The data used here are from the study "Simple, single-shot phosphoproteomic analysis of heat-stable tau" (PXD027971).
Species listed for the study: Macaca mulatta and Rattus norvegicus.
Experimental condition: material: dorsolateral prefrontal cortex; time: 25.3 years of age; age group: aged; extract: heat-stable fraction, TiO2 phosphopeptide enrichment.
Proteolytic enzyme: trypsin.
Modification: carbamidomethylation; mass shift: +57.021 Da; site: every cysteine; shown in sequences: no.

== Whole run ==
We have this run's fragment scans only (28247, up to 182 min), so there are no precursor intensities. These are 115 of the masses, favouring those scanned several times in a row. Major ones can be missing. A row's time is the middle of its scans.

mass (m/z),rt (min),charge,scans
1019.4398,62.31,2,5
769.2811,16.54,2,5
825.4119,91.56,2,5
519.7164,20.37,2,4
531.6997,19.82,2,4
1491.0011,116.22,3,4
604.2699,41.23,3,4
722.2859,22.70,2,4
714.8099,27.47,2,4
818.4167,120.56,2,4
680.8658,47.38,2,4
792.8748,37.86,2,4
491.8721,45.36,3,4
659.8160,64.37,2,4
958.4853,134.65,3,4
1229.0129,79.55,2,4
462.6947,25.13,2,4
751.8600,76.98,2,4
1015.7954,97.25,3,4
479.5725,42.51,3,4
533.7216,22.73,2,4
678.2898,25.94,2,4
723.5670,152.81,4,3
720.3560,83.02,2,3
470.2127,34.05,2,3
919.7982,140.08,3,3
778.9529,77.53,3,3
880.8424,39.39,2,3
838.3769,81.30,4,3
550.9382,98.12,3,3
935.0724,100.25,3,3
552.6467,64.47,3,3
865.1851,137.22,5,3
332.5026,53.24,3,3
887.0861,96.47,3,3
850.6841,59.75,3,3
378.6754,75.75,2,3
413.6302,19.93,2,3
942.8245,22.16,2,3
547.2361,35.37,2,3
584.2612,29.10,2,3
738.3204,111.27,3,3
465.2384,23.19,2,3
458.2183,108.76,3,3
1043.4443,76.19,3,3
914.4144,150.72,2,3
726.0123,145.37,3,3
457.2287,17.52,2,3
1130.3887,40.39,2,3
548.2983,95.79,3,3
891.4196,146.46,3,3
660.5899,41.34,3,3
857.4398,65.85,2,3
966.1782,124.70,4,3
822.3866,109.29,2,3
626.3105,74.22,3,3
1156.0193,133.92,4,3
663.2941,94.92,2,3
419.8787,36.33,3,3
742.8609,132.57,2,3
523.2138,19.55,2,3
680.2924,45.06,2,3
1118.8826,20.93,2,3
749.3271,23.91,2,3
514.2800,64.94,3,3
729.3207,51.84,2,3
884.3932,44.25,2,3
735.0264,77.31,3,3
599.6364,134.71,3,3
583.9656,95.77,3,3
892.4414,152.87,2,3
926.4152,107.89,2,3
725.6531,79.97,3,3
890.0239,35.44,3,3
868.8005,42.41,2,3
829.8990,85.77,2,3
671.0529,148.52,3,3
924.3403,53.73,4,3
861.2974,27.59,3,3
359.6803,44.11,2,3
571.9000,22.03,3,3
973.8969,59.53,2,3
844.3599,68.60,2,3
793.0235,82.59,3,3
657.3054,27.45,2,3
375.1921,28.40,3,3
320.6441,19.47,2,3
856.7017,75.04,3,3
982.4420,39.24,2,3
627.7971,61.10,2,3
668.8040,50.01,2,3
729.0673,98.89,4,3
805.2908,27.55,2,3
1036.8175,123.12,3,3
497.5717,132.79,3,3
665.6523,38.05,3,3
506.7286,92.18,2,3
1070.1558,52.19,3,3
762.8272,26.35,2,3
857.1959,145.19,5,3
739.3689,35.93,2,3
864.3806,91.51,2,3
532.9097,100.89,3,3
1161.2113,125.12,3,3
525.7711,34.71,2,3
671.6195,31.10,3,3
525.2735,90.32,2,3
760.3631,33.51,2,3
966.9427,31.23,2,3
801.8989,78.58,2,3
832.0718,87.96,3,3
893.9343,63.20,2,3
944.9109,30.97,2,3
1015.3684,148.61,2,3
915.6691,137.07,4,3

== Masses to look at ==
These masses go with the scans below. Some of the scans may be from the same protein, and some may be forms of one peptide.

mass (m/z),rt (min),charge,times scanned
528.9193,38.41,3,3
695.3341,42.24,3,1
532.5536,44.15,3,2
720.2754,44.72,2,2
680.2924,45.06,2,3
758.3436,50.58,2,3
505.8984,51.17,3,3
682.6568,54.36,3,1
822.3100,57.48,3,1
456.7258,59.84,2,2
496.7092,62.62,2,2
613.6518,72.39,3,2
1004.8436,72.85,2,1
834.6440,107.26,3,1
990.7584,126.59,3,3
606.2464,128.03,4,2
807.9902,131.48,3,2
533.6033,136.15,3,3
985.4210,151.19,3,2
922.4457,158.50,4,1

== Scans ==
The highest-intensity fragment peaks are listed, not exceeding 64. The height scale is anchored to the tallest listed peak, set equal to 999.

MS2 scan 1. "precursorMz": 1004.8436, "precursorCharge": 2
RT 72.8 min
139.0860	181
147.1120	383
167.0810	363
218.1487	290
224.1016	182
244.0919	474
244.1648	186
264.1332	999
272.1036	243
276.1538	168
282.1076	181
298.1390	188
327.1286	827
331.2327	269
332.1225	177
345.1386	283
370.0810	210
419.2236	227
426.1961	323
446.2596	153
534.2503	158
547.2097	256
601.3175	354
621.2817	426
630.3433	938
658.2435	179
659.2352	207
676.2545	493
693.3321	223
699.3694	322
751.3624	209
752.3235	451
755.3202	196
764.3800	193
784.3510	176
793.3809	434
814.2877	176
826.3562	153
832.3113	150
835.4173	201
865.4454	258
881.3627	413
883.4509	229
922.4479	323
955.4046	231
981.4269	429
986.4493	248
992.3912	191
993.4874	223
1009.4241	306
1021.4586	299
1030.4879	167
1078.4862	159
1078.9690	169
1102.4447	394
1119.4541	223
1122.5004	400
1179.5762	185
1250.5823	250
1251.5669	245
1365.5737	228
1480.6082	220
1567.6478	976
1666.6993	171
Candidate: DSFS[Phospho]QESS[Phospho]PSS[Phospho]PSDLAK
Estimated probability: 40%
Next best: DSFS[Phospho]QES[Phospho]SPSS[Phospho]PSDLAK, 20%; DS[Phospho]FSQESS[Phospho]PSS[Phospho]PSDLAK, 15%; DSFSQES[Phospho]S[Phospho]PSS[Phospho]PSDLAK, 10%
Positional isomers that this scan does not fully resolve.
Peak identities for the leading candidate: 147.1120 y1, 218.1487 y2, 327.1286 internal-QES-H2O, 331.2327 y3, 332.1225 b3-H2O, 345.1386 internal-QES, 446.2596 y4, 547.2097 b5-H3PO4, 630.3433 y6, 676.2545 b6-H3PO4, 699.3694 y7-H3PO4, 883.4509 y9-H3PO4, 981.4269 y9

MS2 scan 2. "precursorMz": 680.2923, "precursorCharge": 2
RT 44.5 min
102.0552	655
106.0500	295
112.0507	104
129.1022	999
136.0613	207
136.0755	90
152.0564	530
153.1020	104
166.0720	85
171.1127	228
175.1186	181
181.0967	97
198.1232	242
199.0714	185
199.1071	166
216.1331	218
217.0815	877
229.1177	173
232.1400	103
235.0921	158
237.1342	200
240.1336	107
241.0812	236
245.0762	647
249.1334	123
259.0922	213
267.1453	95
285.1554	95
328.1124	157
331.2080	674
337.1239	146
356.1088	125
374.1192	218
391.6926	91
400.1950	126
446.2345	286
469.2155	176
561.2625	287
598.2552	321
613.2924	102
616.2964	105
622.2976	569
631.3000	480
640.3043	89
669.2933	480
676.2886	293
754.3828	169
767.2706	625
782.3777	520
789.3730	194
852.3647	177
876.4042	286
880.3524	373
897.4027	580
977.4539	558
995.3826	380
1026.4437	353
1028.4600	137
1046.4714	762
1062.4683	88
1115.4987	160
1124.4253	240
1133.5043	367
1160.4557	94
Candidate: KSS[Phospho]TSIDDDVGR
Estimated probability: 95%
Peak identities: 175.1186 y1, 198.1232 b2-H2O, 199.1071 b2-NH3, 216.1331 b2, 232.1400 y2, 285.1554 b3-H3PO4, 331.2080 y3, 446.2345 y4, 561.2625 y5, 631.3000 precursor-H3PO4 2+, 676.2886 y6, 789.3730 y7, 876.4042 y8, 977.4539 y9, 1046.4714 y10-H3PO4, 1133.5043 y11-H3PO4

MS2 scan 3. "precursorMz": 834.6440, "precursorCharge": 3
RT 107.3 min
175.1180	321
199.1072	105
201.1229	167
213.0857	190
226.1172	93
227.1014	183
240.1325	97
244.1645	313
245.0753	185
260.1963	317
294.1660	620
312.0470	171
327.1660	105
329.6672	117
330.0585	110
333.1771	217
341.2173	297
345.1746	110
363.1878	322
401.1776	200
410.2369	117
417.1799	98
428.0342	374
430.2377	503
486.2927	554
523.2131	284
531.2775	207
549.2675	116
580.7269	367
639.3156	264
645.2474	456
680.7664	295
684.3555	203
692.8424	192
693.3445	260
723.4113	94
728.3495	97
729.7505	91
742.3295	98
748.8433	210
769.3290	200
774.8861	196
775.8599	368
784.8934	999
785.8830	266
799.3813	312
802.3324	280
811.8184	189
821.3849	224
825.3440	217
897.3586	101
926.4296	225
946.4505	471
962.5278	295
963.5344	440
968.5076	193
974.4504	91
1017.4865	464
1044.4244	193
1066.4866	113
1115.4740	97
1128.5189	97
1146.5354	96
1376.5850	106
Candidate: RHS[Phospho]WHDEDDEAFDES[Phospho]PELK
Estimated probability: 99%
Peak identities: 260.1963 y2, 294.1660 b2, 363.1878 b3-H3PO4, 401.1776 b6-H3PO4 2+, 486.2927 y4, 523.2131 b8-H3PO4 2+, 549.2675 b4-H3PO4, 580.7269 b9-H3PO4 2+, 645.2474 b10-H3PO4 2+, 680.7664 b11-H3PO4 2+, 684.3555 y6-H3PO4, 729.7505 b11 2+, 799.3813 y7-H3PO4, 811.8184 b13-H3PO4 2+, 897.3586 y7, 946.4505 y8-H3PO4, 1017.4865 y9-H3PO4, 1044.4244 y8, 1115.4740 y9, 1146.5354 y10-H3PO4, 1376.5850 y12-H3PO4

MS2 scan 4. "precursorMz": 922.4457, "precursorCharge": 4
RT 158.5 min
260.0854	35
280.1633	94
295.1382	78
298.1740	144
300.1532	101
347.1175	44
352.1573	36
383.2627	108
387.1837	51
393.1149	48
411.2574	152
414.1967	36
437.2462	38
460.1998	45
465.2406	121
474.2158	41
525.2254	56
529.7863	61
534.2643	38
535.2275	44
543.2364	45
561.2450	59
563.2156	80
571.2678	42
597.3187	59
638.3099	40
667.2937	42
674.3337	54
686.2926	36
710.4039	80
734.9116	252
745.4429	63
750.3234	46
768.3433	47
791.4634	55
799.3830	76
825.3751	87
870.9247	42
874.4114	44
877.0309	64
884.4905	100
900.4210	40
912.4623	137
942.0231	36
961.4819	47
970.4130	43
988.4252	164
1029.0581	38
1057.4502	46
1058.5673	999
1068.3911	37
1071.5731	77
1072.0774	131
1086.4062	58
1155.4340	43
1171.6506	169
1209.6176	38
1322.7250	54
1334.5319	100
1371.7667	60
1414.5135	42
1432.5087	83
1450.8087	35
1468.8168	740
Candidate: S[Phospho]PQGLSDTGYSSDGISSSLGEIPSLIPTDEKDILK
Estimated probability: 90%
Peak identities: 260.0854 internal-SDG, 280.1633 internal-IPS-H2O, 295.1382 b3-H3PO4, 298.1740 internal-IPS, 300.1532 internal-LGE, 347.1175 internal-SSDG, 352.1573 b4-H3PO4, 387.1837 internal-SLGE, 393.1149 b3, 411.2574 internal-IPSL, 465.2406 b5-H3PO4, 474.2158 internal-TDEK, 529.7863 y9 2+, 535.2275 a5, 563.2156 b5, 571.2678 internal-PTDEK, 686.2926 internal-PTDEKD, 734.9116 y13 2+, 745.4429 y6, 768.3433 b8-H3PO4, 825.3751 b9-H3PO4, 884.4905 y16 2+, 988.4252 b10-H3PO4, 1058.5673 y9, 1068.3911 b10-H2O, 1071.5731 y20 2+, 1072.0774 y20 2+ iso1, 1086.4062 b10, 1155.4340 b11-H2O, 1171.6506 y10, 1334.5319 b14-H3PO4, 1371.7667 y12, 1414.5135 b14-H2O, 1432.5087 b14, 1450.8087 y13-H2O, 1468.8168 y13

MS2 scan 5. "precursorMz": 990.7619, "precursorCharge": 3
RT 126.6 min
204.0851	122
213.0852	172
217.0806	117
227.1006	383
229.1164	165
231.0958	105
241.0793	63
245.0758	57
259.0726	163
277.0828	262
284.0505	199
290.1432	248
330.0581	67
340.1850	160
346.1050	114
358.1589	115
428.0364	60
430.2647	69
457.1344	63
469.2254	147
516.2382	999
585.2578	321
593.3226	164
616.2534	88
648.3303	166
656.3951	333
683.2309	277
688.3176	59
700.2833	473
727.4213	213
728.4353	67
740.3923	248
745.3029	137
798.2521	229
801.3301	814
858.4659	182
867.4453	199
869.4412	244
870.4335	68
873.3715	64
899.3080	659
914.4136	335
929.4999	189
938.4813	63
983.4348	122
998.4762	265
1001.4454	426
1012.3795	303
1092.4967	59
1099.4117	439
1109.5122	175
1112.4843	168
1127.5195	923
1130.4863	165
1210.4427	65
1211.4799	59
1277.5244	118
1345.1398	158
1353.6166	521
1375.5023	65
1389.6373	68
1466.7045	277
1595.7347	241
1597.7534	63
Candidate: KTSLYFEEEPELEM[Oxidation]ESLTDS[Phospho]PEDR
Estimated probability: 90%
Peak identities: 217.0806 internal-ES, 227.1006 internal-EP, 245.0758 internal-ED, 259.0726 internal-EM[Oxidation]-H2O, 277.0828 internal-EM[Oxidation], 290.1432 y2, 340.1850 internal-PEL, 430.2647 b4, 469.2254 internal-EPEL, 516.2382 y4, 585.2578 y5-H3PO4, 593.3226 b5, 683.2309 y5, 700.2833 y6-H3PO4, 740.3923 b6, 745.3029 internal-PELEM[Oxidation]E, 798.2521 y6, 801.3301 y7-H3PO4, 869.4412 b7, 873.3715 y15-H3PO4 2+, 899.3080 y7, 914.4136 y8-H3PO4, 998.4762 b8, 1001.4454 y9-H3PO4, 1012.3795 y8, 1099.4117 y9, 1109.5122 b9-H2O, 1127.5195 b9, 1130.4863 y10-H3PO4, 1210.4427 y10-H2O, 1277.5244 y11-H3PO4, 1353.6166 b11, 1375.5023 y11, 1466.7045 b12, 1595.7347 b13

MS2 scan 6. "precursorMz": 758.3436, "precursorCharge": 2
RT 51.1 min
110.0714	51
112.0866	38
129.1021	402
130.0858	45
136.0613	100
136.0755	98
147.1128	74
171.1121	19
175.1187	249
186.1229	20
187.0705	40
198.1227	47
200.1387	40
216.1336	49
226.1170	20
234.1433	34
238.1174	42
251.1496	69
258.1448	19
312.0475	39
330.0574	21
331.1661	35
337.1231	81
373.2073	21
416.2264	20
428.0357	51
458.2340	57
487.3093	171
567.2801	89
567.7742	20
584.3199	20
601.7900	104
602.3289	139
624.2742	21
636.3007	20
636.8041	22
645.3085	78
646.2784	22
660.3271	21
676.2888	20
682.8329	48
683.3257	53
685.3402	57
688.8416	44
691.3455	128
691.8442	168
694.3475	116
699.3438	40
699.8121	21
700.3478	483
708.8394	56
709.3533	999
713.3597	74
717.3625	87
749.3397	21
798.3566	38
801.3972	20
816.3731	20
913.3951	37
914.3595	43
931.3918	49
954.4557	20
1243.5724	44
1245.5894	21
Against scan 2, the neutral mass is about 156.10 Da heavier. Recurring here: scan 2's b2 and y1. Shifted by that mass: that scan's y3 to 487.3093 (y4 here), y5 to 717.3625 (y6 here).
Candidate: KSS[Phospho]TSIDDDVGRR
Estimated probability: 95%
Peak identities: 112.0866 imm. R-NH3, 175.1187 y1, 198.1227 b2-H2O, 216.1336 b2, 487.3093 y4, 567.2801 y10 2+, 584.3199 y5-H2O, 601.7900 y11-H3PO4 2+, 645.3085 y12-H3PO4 2+, 709.3533 precursor-H3PO4 2+, 717.3625 y6, 749.3397 precursor-H2O 2+, 816.3731 b8-H3PO4, 931.3918 b9-H3PO4

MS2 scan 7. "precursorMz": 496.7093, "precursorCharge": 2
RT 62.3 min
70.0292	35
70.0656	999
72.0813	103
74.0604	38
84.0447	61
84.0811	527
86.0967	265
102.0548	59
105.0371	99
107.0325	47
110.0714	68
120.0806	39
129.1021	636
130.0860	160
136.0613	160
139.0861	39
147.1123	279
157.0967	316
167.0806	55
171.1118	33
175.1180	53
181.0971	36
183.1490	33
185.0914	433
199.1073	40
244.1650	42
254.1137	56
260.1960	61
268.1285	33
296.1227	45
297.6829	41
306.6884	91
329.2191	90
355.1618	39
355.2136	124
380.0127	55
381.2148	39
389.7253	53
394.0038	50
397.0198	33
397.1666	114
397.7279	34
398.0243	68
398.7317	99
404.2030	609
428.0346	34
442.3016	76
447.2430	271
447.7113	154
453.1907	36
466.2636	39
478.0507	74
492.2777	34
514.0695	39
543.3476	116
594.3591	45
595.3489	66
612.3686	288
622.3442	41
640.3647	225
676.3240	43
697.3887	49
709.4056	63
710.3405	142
Candidate: SPS[Phospho]TIS[Phospho]LK
Estimated probability: 90%
Peak identities: 70.0656 imm. P, 74.0604 imm. T, 84.0811 imm. K-NH3, 86.0967 imm. L/I, 129.1021 y1-H2O, 130.0860 y1-NH3, 147.1123 y1, 157.0967 a2, 167.0806 b2-H2O, 185.0914 b2, 254.1137 b3-H3PO4, 260.1960 y2, 329.2191 y3-H3PO4, 355.1618 b4-H3PO4, 404.2030 y7-H3PO4 2+, 442.3016 y4-H3PO4, 453.1907 y7 2+, 543.3476 y5-H3PO4, 710.3405 y6-H3PO4

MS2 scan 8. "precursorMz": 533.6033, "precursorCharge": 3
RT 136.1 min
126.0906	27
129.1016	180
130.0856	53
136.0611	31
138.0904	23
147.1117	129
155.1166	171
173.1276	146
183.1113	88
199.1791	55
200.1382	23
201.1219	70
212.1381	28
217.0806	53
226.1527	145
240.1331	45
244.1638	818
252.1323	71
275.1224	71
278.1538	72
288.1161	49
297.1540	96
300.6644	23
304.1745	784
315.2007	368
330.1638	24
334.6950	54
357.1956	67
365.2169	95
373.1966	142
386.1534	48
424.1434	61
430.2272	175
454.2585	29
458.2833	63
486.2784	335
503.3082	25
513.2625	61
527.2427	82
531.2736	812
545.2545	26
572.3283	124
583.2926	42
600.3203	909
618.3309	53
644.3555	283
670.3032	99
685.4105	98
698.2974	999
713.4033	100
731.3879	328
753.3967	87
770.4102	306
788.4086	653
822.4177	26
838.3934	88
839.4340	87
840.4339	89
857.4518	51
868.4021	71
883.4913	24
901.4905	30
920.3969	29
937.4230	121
Candidate: RFS[Phospho]LNLGSITDAPK
Estimated probability: 99%
Peak identities: 129.1016 y1-H2O, 130.0856 y1-NH3, 147.1117 y1, 173.1276 internal-SI-CO, 183.1113 internal-SI-H2O, 201.1219 internal-SI, 217.0806 internal-TD, 226.1527 y2-H2O, 244.1638 y2, 288.1161 internal-TDA, 300.6644 b5-H3PO4 2+, 304.1745 b2, 315.2007 y3, 330.1638 internal-ITD, 357.1956 y7-H2O 2+, 373.1966 b3-H3PO4, 430.2272 y4, 486.2784 b4-H3PO4, 513.2625 y5-H2O, 531.2736 y5, 600.3203 b5-H3PO4, 644.3555 y6, 670.3032 a5, 698.2974 b5, 713.4033 b6-H3PO4, 731.3879 y7, 788.4086 y8, 857.4518 b8-H3PO4, 868.4021 b7, 901.4905 y9, 937.4230 b8-H2O

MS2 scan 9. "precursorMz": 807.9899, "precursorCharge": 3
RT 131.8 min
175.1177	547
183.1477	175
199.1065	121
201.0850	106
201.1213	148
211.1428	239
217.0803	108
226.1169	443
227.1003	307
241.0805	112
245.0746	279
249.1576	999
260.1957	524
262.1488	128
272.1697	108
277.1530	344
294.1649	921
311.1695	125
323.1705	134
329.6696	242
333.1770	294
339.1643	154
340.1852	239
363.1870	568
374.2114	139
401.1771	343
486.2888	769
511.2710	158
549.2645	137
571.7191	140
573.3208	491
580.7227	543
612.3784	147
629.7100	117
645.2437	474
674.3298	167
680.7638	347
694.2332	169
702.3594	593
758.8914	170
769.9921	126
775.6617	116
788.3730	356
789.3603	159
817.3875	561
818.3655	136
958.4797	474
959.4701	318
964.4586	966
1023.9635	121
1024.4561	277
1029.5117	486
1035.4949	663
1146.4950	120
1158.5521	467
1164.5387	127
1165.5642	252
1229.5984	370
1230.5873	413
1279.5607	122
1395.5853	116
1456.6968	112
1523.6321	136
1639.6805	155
Against scan 3, the neutral mass is about 79.96 Da lighter. Shared peaks include scan 3's b2, y2 and y4. Shifted by that mass: scan 3's y7 to 817.3875, y8 to 964.4586, y9 to 1035.4949.
Candidate: RHS[Phospho]WHDEDDEAFDESPELK
Estimated probability: 99%
Peak identities: 199.1065 internal-PE-CO, 201.0850 internal-EA, 217.0803 internal-ES, 227.1003 internal-PE, 245.0746 internal-DE, 260.1957 y2, 294.1649 b2, 340.1852 internal-PEL, 363.1870 b3-H3PO4, 401.1771 b6-H3PO4 2+, 486.2888 y4, 549.2645 b4-H3PO4, 573.3208 y5, 580.7227 b9-H3PO4 2+, 629.7100 b9 2+, 645.2437 b10-H3PO4 2+, 680.7638 b11-H3PO4 2+, 694.2332 b10 2+, 702.3594 y6, 817.3875 y7, 964.4586 y8, 1035.4949 y9, 1164.5387 y10, 1279.5607 y11, 1523.6321 y13

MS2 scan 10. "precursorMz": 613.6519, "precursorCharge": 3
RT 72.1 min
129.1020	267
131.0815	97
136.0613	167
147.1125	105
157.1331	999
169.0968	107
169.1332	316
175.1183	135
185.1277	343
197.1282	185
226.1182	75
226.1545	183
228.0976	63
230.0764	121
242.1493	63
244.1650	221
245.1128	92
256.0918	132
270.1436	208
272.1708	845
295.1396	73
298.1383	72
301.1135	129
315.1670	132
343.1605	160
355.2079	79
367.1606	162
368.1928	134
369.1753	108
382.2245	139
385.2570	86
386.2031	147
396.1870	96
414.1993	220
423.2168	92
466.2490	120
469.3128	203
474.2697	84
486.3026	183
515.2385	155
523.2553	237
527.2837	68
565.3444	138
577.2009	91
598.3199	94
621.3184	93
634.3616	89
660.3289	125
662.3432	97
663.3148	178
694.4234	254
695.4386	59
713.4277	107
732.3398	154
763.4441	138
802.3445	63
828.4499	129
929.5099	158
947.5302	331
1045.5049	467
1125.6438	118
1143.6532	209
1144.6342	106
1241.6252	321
Candidate: ALGGDLAPVPSS[Phospho]PQPKPK
Estimated probability: 98%
Peak identities: 129.1020 y1-H2O, 147.1125 y1, 157.1331 a2, 169.0968 internal-AP, 169.1332 internal-PV-CO, 185.1277 b2, 197.1282 internal-PV, 226.1182 internal-PQ, 226.1545 y2-H2O, 230.0764 internal-GGD, 242.1493 b3, 244.1650 y2, 343.1605 internal-LGGD, 382.2245 y7-H3PO4 2+, 386.2031 a5, 396.1870 b5-H2O, 414.1993 b5, 469.3128 y4, 474.2697 y9-H3PO4 2+, 523.2553 y9 2+, 527.2837 b6, 577.2009 internal-PSS[Phospho]PQ, 598.3199 b7, 621.3184 y11 2+, 694.4234 y6, 763.4441 y7-H3PO4, 947.5302 y9-H3PO4, 1045.5049 y9, 1143.6532 y11-H3PO4, 1241.6252 y11

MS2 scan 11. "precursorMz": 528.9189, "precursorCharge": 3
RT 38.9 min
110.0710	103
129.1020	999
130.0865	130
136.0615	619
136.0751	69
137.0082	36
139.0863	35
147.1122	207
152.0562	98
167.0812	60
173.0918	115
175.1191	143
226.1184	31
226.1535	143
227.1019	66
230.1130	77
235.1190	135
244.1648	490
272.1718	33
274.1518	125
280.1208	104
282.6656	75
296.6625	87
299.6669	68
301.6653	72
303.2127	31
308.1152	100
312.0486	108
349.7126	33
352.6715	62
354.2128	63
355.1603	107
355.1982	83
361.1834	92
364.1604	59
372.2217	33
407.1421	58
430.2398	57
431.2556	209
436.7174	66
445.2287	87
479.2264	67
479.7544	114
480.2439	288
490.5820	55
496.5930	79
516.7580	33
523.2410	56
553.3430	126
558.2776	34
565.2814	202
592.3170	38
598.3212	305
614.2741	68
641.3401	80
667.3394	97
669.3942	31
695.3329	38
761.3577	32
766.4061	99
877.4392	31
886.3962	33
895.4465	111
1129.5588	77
Candidate: KTQPHEVS[Phospho]PEQPK
Estimated probability: 99%
Peak identities: 110.0710 imm. H, 129.1020 y1-H2O, 130.0865 y1-NH3, 147.1122 y1, 226.1535 y2-H2O, 244.1648 y2, 296.6625 b5 2+, 352.6715 b6-NH3 2+, 354.2128 y3-H2O, 355.1603 internal-PEQ, 355.1982 y3-NH3, 361.1834 b6 2+, 364.1604 internal-PHE, 372.2217 y3, 445.2287 b8-H3PO4 2+, 516.7580 y9-H3PO4 2+, 523.2410 precursor-NH3 3+, 558.2776 b10-H3PO4 2+, 565.2814 y10-H3PO4 2+, 592.3170 b5, 598.3212 y5, 614.2741 y10 2+, 667.3394 y6-H3PO4, 766.4061 y7-H3PO4, 895.4465 y8-H3PO4, 1129.5588 y10-H3PO4

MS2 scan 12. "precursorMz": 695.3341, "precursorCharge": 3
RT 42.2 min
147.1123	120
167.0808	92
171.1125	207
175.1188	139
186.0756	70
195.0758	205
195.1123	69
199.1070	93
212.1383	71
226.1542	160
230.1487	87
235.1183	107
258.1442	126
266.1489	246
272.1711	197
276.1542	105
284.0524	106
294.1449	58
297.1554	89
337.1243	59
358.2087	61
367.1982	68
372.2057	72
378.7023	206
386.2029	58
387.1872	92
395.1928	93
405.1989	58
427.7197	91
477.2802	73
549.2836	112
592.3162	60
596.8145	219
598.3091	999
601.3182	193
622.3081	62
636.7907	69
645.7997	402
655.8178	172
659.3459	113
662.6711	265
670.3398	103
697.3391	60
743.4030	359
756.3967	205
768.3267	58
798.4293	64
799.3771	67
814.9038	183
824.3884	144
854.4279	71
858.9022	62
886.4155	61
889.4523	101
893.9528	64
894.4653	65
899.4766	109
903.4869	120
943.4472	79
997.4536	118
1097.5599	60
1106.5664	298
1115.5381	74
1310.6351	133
Against scan 11, this peptide measures about 499.25 Da heavier. Recurring here: scan 11's b5 and y1. Shifted by that mass: scan 11's y2 to 743.4030 (y6 here), y5 to 1097.5599 (y9 here).
Candidate: KTQPHEVS[Phospho]PEQPKDQQK
Estimated probability: 90%
Peak identities: 147.1123 y1, 212.1383 b2-H2O, 230.1487 b2, 258.1442 y2-NH3, 358.2087 b3, 372.2057 y6 2+, 386.2029 y3-NH3, 427.7197 y7-NH3 2+, 549.2836 y9 2+, 592.3162 b5, 622.3081 b11-H3PO4 2+, 662.6711 precursor-H3PO4 3+, 743.4030 y6, 814.9038 y14-H3PO4 2+, 854.4279 y7-NH3, 889.4523 b8-H3PO4, 1097.5599 y9, 1115.5381 b10-H3PO4

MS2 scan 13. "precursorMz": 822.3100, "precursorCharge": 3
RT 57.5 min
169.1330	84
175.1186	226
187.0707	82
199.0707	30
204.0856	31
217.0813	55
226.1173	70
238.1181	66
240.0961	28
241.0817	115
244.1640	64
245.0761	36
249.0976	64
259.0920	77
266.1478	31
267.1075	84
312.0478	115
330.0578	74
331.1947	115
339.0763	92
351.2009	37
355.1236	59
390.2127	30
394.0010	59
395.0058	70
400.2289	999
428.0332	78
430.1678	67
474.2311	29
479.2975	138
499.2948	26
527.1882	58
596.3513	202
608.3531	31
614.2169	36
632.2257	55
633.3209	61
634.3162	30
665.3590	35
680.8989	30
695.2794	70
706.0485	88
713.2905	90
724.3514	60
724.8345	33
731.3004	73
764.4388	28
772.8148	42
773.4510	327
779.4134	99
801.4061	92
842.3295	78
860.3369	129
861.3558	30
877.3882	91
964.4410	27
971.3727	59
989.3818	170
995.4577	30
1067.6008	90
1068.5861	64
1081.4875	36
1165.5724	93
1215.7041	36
Candidate: EHYDSVEESS[Phospho]ESENS[Phospho]PVPQR
Estimated probability: 45%
Next best: EHYDSVEESSES[Phospho]ENS[Phospho]PVPQR, 30%; EHYDSVEES[Phospho]SESENS[Phospho]PVPQR, 25%
Positional isomers that this scan does not fully resolve.
Peak identities for the leading candidate: 175.1186 y1, 199.0707 internal-ES-H2O, 217.0813 internal-ES, 226.1173 internal-PQ, 241.0817 internal-EE-H2O, 249.0976 b2-H2O, 259.0920 internal-EE, 267.1075 b2, 390.2127 y7-H3PO4 2+, 400.2289 y3, 430.1678 b3, 499.2948 y4, 527.1882 b4-H2O, 596.3513 y5, 614.2169 b5-H2O, 632.2257 b5, 713.2905 b6-H2O, 731.3004 b6, 779.4134 y7-H3PO4, 842.3295 b7-H2O, 860.3369 b7, 877.3882 y7, 971.3727 b8-H2O, 989.3818 b8

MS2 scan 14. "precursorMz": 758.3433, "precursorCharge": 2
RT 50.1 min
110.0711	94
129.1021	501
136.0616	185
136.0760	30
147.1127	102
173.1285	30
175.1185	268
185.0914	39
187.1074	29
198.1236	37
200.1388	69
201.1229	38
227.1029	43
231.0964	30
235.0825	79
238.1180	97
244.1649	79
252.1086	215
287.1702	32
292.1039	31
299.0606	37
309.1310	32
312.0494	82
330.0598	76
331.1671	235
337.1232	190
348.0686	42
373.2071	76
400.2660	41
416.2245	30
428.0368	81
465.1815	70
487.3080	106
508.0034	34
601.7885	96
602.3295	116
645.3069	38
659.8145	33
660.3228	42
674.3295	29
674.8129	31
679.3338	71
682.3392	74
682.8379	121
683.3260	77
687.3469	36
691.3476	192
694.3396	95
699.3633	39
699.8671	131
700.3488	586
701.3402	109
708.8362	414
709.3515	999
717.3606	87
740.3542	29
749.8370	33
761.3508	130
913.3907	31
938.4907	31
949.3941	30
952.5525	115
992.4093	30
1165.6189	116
Candidate: KSS[Phospho]TSIDDDVGRR
Estimated probability: 40%
Next best: KSSTS[Phospho]IDDDVGRR, 30%; KSST[Phospho]SIDDDVGRR, 25%
Positional isomers that this scan does not fully resolve.
Peak identities for the leading candidate: 175.1185 y1, 198.1236 b2-H2O, 487.3080 y4, 601.7885 y11-H3PO4 2+, 602.3295 y5, 645.3069 y12-H3PO4 2+, 699.3633 y6-H2O, 700.3488 y6-NH3, 701.3402 b7-H3PO4, 709.3515 precursor-H3PO4 2+, 717.3606 y6, 749.8370 precursor-NH3 2+

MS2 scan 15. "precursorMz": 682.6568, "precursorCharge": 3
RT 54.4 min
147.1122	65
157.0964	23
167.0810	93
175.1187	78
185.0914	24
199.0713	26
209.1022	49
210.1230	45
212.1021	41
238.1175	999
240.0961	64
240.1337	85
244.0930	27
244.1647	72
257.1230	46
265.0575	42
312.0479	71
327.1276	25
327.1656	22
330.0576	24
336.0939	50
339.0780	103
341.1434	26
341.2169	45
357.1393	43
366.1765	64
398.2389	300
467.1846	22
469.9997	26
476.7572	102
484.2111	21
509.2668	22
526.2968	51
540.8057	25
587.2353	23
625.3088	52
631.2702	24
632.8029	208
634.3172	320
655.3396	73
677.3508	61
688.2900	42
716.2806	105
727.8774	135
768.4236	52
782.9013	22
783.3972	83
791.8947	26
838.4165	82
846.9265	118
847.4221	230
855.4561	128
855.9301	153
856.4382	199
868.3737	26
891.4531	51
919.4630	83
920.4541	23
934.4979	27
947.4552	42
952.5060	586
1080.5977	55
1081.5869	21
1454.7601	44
Candidate: S[Phospho]PAQQTGSEKPSLEQPGPK
Estimated probability: 99%
Peak identities: 147.1122 y1, 157.0964 internal-PS-CO, 167.0810 b2-H3PO4, 185.0914 internal-PS, 238.1175 b3-H3PO4, 244.1647 y2, 257.1230 internal-QQ, 265.0575 b2, 336.0939 b3, 366.1765 b4-H3PO4, 398.2389 y4, 476.7572 y9 2+, 509.2668 y5-NH3, 526.2968 y5, 540.8057 y10 2+, 655.3396 y6, 677.3508 y13 2+, 727.8774 y14 2+, 768.4236 y7, 782.9013 y15-H2O 2+, 783.3972 y15-NH3 2+, 846.9265 y16-H2O 2+, 847.4221 y16-NH3 2+, 855.4561 y8, 855.9301 y16 2+, 856.4382 y16 2+ iso1, 868.3737 b9-H3PO4, 891.4531 y17 2+, 934.4979 y9-H2O, 952.5060 y9, 1080.5977 y10

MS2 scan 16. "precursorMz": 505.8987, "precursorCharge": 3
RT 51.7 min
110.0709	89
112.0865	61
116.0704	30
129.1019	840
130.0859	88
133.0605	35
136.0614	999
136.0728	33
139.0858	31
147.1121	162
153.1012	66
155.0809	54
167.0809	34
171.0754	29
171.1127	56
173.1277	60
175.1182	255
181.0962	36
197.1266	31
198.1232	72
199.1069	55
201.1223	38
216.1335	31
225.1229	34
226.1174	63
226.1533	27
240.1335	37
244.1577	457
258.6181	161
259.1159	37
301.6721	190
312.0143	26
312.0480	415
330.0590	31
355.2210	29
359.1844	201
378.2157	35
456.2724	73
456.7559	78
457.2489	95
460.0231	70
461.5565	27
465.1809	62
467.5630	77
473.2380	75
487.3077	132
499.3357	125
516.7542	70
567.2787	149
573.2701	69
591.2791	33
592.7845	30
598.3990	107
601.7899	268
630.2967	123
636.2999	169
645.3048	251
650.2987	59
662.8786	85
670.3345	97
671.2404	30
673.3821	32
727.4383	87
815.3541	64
The same neutral mass as scan 6, in a different charge state. The peaks in common include that scan's b2, y1, y4 and y10 2+.
Candidate: KSS[Phospho]TSIDDDVGRR
Estimated probability: 98%
Peak identities: 112.0865 imm. R-NH3, 175.1182 y1, 198.1232 b2-H2O, 199.1069 b2-NH3, 216.1335 b2, 244.1577 y4 2+, 301.6721 y5 2+, 359.1844 y6 2+, 473.2380 y8 2+, 487.3077 y4, 516.7542 y9 2+, 567.2787 y10 2+, 601.7899 y11-H3PO4 2+, 645.3048 y12-H3PO4 2+, 815.3541 y7-NH3

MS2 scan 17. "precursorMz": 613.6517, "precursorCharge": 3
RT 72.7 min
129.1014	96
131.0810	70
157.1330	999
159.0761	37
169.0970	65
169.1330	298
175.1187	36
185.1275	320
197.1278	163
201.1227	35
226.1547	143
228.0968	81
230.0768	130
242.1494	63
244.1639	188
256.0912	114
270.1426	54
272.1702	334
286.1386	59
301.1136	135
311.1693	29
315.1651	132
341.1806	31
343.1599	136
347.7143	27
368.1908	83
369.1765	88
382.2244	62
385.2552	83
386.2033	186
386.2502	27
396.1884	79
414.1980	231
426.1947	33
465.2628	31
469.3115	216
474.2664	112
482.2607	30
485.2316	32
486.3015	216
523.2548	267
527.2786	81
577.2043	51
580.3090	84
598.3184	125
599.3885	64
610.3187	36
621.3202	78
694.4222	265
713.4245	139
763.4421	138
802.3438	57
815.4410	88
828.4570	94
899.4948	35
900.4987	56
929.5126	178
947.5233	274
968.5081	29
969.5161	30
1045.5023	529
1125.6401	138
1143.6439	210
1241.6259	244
The same precursor as scan 10. Shared peaks include scan 10's b7, y2, y4, y6, y9, y9 2+, y11 and y11 2+.
Candidate: ALGGDLAPVPSS[Phospho]PQPKPK
Estimated probability: 99%
Peak identities: 129.1014 y1-H2O, 157.1330 a2, 169.0970 internal-AP, 169.1330 internal-PV-CO, 185.1275 b2, 197.1278 internal-PV, 226.1547 y2-H2O, 230.0768 internal-GGD, 242.1494 b3, 244.1639 y2, 286.1386 internal-GDL, 343.1599 internal-LGGD, 347.7143 y6 2+, 382.2244 y7-H3PO4 2+, 386.2033 a5, 396.1884 b5-H2O, 414.1980 b5, 469.3115 y4, 474.2664 y9-H3PO4 2+, 523.2548 y9 2+, 527.2786 b6, 580.3090 b7-H2O, 598.3184 b7, 621.3202 y11 2+, 694.4222 y6, 763.4421 y7-H3PO4, 947.5233 y9-H3PO4, 1045.5023 y9, 1143.6439 y11-H3PO4, 1241.6259 y11

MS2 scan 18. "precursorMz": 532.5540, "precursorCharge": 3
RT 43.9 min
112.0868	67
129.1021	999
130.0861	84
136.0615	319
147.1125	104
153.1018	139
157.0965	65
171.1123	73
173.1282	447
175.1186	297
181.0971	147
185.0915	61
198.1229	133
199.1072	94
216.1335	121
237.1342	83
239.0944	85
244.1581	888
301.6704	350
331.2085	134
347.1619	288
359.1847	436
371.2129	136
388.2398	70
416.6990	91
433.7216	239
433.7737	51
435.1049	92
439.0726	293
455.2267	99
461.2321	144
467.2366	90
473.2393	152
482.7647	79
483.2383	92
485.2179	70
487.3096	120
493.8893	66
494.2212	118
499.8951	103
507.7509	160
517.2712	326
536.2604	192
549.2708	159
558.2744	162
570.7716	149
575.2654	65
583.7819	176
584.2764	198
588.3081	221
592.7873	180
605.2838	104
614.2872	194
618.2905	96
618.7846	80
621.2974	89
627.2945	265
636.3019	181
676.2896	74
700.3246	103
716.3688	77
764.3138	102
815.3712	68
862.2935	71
Relative to scan 16, the neutral mass is about 79.97 Da heavier. Recurring here: scan 16's b2, y1, y4, y4 2+, y5 2+, y6 2+ and y8 2+.
Candidate: KSS[Phospho]TS[Phospho]IDDDVGRR
Estimated probability: 90%
Next best: KS[Phospho]STS[Phospho]IDDDVGRR, 5%
Positional isomers that this scan does not fully resolve.
Peak identities for the leading candidate: 112.0868 imm. R-NH3, 175.1186 y1, 198.1229 b2-H2O, 199.1072 b2-NH3, 216.1335 b2, 244.1581 y4 2+, 301.6704 y5 2+, 359.1847 y6 2+, 371.2129 y3-NH3, 388.2398 y3, 416.6990 y7 2+, 473.2393 y8 2+, 487.3096 y4, 499.8951 precursor-H3PO4 3+, 507.7509 y9-H3PO4 2+, 558.2744 y10-H3PO4 2+

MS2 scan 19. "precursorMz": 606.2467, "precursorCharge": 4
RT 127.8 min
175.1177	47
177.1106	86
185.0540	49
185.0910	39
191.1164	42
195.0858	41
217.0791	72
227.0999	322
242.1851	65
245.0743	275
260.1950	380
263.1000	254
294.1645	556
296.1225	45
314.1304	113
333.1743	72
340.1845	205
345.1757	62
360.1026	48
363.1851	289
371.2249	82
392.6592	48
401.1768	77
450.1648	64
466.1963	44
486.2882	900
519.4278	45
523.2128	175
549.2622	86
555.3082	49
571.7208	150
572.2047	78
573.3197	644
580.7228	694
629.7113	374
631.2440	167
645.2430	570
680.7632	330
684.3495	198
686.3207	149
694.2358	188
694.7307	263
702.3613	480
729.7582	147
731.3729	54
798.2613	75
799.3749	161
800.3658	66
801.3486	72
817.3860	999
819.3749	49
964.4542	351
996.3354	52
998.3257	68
The same neutral mass as scan 9, in a different charge state, but 4 min earlier. Shared peaks include scan 9's b9 2+, b10 2+, y2, y4, y5, y6, y7 and y8.
Candidate: RHS[Phospho]WHDEDDEAFDESPELK
Estimated probability: 99%
Peak identities: 185.0910 internal-SP, 217.0791 internal-ES, 227.0999 internal-PE, 242.1851 y2-H2O, 245.0743 internal-DE, 260.1950 y2, 263.1000 internal-FD, 294.1645 b2, 296.1225 internal-ESP-H2O, 314.1304 internal-ESP, 340.1845 internal-PEL, 360.1026 internal-DED, 363.1851 b3-H3PO4, 371.2249 y3-H2O, 401.1768 b6-H3PO4 2+, 450.1648 b6 2+, 486.2882 y4, 523.2128 b8-H3PO4 2+, 549.2622 b4-H3PO4, 555.3082 y5-H2O, 572.2047 b8 2+, 573.3197 y5, 580.7228 b9-H3PO4 2+, 629.7113 b9 2+, 645.2430 b10-H3PO4 2+, 680.7632 b11-H3PO4 2+, 684.3495 y6-H2O, 686.3207 b5-H3PO4, 694.2358 b10 2+, 702.3613 y6, 729.7582 b11 2+, 799.3749 y7-H2O, 800.3658 y7-NH3, 801.3486 b6-H3PO4, 817.3860 y7, 964.4542 y8

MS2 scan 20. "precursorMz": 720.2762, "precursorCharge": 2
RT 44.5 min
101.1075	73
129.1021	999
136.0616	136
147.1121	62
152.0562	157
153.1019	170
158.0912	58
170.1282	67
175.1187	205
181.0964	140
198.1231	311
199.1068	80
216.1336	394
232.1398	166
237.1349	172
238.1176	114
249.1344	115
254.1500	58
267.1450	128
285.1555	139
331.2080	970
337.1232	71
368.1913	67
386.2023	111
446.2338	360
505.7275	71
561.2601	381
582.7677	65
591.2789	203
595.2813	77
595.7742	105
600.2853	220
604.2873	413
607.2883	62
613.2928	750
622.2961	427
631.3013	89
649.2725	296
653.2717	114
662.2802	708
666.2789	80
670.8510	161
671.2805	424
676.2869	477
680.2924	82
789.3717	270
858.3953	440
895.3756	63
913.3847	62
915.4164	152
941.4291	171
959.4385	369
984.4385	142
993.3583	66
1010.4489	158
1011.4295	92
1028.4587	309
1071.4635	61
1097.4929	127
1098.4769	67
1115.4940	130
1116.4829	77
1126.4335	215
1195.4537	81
Against scan 2, the neutral mass is about 79.97 Da heavier. The peaks in common include that scan's b2, y1, y2, y3, y4, y5, y6 and y7.
Candidate: KSS[Phospho]TS[Phospho]IDDDVGR
Estimated probability: 98%
Peak identities: 101.1075 a1, 158.0912 y1-NH3, 175.1187 y1, 198.1231 b2-H2O, 199.1068 b2-NH3, 216.1336 b2, 232.1398 y2, 285.1555 b3-H3PO4, 331.2080 y3, 386.2023 b4-H3PO4, 446.2338 y4, 561.2601 y5, 666.2789 b6-H3PO4, 671.2805 precursor-H3PO4 2+, 676.2869 y6, 789.3717 y7, 858.3953 y8-H3PO4, 959.4385 y9-H3PO4, 1126.4335 y10-H3PO4

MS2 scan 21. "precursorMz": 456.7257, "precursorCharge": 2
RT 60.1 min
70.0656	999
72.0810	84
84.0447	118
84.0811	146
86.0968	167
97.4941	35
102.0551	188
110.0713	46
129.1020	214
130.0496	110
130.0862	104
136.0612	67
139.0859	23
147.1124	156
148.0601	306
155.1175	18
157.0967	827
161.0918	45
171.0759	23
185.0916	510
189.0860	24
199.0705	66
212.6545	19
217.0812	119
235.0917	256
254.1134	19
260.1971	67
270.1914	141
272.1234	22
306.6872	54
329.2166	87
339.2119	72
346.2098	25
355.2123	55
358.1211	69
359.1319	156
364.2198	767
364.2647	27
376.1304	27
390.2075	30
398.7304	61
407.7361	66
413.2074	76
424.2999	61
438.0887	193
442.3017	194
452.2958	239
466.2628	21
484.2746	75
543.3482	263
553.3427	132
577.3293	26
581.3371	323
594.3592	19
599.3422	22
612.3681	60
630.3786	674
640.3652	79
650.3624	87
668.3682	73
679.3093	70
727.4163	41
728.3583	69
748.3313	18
Compared with scan 7, this peptide measures about 79.97 Da lighter. The peaks in common include scan 7's b2, y1 and y2. Moved by the same mass, divided by the ion's charge: scan 7's y7 2+ to 413.2074.
Candidate: SPSTIS[Phospho]LK
Estimated probability: 95%
Peak identities: 70.0656 imm. P, 84.0811 imm. K-NH3, 86.0968 imm. L/I, 129.1020 y1-H2O, 130.0862 y1-NH3, 147.1124 y1, 157.0967 a2, 161.0918 internal-ST-CO, 171.0759 internal-ST-H2O, 185.0916 b2, 189.0860 internal-ST, 254.1134 b3-H2O, 260.1971 y2, 272.1234 b3, 329.2166 y3-H3PO4, 364.2198 y7-H3PO4 2+, 407.7361 precursor-H3PO4 2+, 413.2074 y7 2+, 442.3017 y4-H3PO4, 543.3482 y5-H3PO4, 630.3786 y6-H3PO4, 679.3093 internal-PSTIS[Phospho]L, 728.3583 y6, 748.3313 b7-H2O

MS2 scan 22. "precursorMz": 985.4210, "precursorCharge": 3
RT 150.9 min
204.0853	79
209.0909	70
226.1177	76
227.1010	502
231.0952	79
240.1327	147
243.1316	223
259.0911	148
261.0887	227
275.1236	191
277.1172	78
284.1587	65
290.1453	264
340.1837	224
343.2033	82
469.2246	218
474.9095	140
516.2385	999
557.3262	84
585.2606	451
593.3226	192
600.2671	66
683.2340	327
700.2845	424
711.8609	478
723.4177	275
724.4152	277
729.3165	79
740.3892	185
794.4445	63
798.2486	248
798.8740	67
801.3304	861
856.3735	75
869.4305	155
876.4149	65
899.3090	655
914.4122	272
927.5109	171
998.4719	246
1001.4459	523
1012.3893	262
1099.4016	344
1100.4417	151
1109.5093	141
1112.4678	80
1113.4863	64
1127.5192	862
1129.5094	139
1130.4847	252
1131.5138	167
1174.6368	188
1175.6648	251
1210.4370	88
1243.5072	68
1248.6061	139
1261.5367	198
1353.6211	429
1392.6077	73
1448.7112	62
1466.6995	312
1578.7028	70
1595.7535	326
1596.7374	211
Compared with scan 5, this peptide measures about 16.02 Da lighter. Shared peaks include scan 5's b12, b13, y2, y4, y5, y6, y7 and y8.
Candidate: KTSLYFEEEPELEMESLTDS[Phospho]PEDR
Estimated probability: 99%
Peak identities: 209.0909 internal-EP-H2O, 227.1010 internal-EP, 231.0952 internal-EE-CO, 243.1316 internal-EL, 259.0911 internal-EE, 261.0887 internal-EM, 277.1172 internal-FE, 290.1453 y2, 340.1837 internal-PEL, 469.2246 internal-EPEL, 516.2385 y4, 585.2606 y5-H3PO4, 593.3226 b5, 600.2671 internal-PELEM, 683.2340 y5, 700.2845 y6-H3PO4, 740.3892 b6, 798.2486 y6, 801.3304 y13 2+, 869.4305 b7, 899.3090 y7, 914.4122 y8-H3PO4, 998.4719 b8, 1001.4459 y9-H3PO4, 1012.3893 y8, 1099.4016 y18-NH3 2+, 1109.5093 b9-H2O, 1127.5192 b9, 1130.4847 y10-H3PO4, 1210.4370 y10-H2O, 1261.5367 y11-H3PO4, 1353.6211 b11, 1448.7112 b12-H2O, 1466.6995 b12, 1578.7028 b13-NH3, 1595.7535 b13

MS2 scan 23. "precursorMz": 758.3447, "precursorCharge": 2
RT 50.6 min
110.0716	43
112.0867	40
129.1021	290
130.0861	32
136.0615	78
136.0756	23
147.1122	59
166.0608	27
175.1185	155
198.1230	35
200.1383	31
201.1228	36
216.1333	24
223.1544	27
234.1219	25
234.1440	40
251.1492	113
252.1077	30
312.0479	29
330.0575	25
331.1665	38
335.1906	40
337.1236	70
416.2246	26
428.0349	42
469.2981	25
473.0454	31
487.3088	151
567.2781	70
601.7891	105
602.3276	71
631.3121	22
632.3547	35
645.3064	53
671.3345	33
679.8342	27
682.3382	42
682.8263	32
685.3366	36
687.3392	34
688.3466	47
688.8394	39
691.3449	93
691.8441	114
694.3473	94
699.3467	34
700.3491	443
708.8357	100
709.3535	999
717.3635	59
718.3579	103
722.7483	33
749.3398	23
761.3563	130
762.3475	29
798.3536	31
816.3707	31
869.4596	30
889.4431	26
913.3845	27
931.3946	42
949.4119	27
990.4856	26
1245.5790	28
The same neutral mass as scan 16, at another charge. Shared peaks include that scan's b2, y1, y4 and y10 2+.
Candidate: KSS[Phospho]TSIDDDVGRR
Estimated probability: 95%
Peak identities: 112.0867 imm. R-NH3, 175.1185 y1, 198.1230 b2-H2O, 201.1228 internal-SI, 216.1333 b2, 469.2981 y4-H2O, 487.3088 y4, 567.2781 y10 2+, 601.7891 y11-H3PO4 2+, 645.3064 y12-H3PO4 2+, 699.3467 y6-H2O, 709.3535 precursor-H3PO4 2+, 717.3635 y6, 749.3398 precursor-H2O 2+, 816.3707 b8-H3PO4, 931.3946 b9-H3PO4

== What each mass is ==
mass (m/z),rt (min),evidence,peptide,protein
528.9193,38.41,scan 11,KTQPHEVS[Phospho]PEQPK,PCLO
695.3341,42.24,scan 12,KTQPHEVS[Phospho]PEQPKDQQK,PCLO
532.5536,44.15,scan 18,KSS[Phospho]TS[Phospho]IDDDVGRR (site uncertain),PCLO
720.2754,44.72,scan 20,KSS[Phospho]TS[Phospho]IDDDVGR,PCLO
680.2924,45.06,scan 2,KSS[Phospho]TSIDDDVGR,PCLO
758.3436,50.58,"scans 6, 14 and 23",KSS[Phospho]TSIDDDVGRR,PCLO
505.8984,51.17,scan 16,KSS[Phospho]TSIDDDVGRR,PCLO
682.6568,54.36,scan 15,S[Phospho]PAQQTGSEKPSLEQPGPK,PCLO
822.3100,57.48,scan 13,EHYDSVEESS[Phospho]ESENS[Phospho]PVPQR (site uncertain),PCLO
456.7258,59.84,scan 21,SPSTIS[Phospho]LK,PCLO
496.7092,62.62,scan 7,SPS[Phospho]TIS[Phospho]LK,PCLO
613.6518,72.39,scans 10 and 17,ALGGDLAPVPSS[Phospho]PQPKPK,PCLO
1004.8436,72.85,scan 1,DSFS[Phospho]QESS[Phospho]PSS[Phospho]PSDLAK (site uncertain),PCLO
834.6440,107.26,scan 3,RHS[Phospho]WHDEDDEAFDES[Phospho]PELK,PCLO
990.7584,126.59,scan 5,KTSLYFEEEPELEM[Oxidation]ESLTDS[Phospho]PEDR,PCLO
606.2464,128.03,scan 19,RHS[Phospho]WHDEDDEAFDESPELK,PCLO
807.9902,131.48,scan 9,RHS[Phospho]WHDEDDEAFDESPELK,PCLO
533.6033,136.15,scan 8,RFS[Phospho]LNLGSITDAPK,PCLO
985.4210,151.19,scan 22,KTSLYFEEEPELEMESLTDS[Phospho]PEDR,PCLO
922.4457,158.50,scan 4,S[Phospho]PQGLSDTGYSSDGISSSLGEIPSLIPTDEKDILK,PCLO

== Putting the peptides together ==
- Scans 1, 2, 3, 4, 5, 6, 7, 8, 9, 10, 11, 12, 13, 14, 15, 16, 17, 18, 19, 20, 21, 22 and 23: 13 peptides of Protein piccolo (PCLO, F7HKA9). These scans cover residues 129-136, 371-389, 625-642, 882-895, 1334-1368, 1373-1389, 1413-1429, 1486-1505, 1592-1622 and 1666-1689 of its 5181 residues.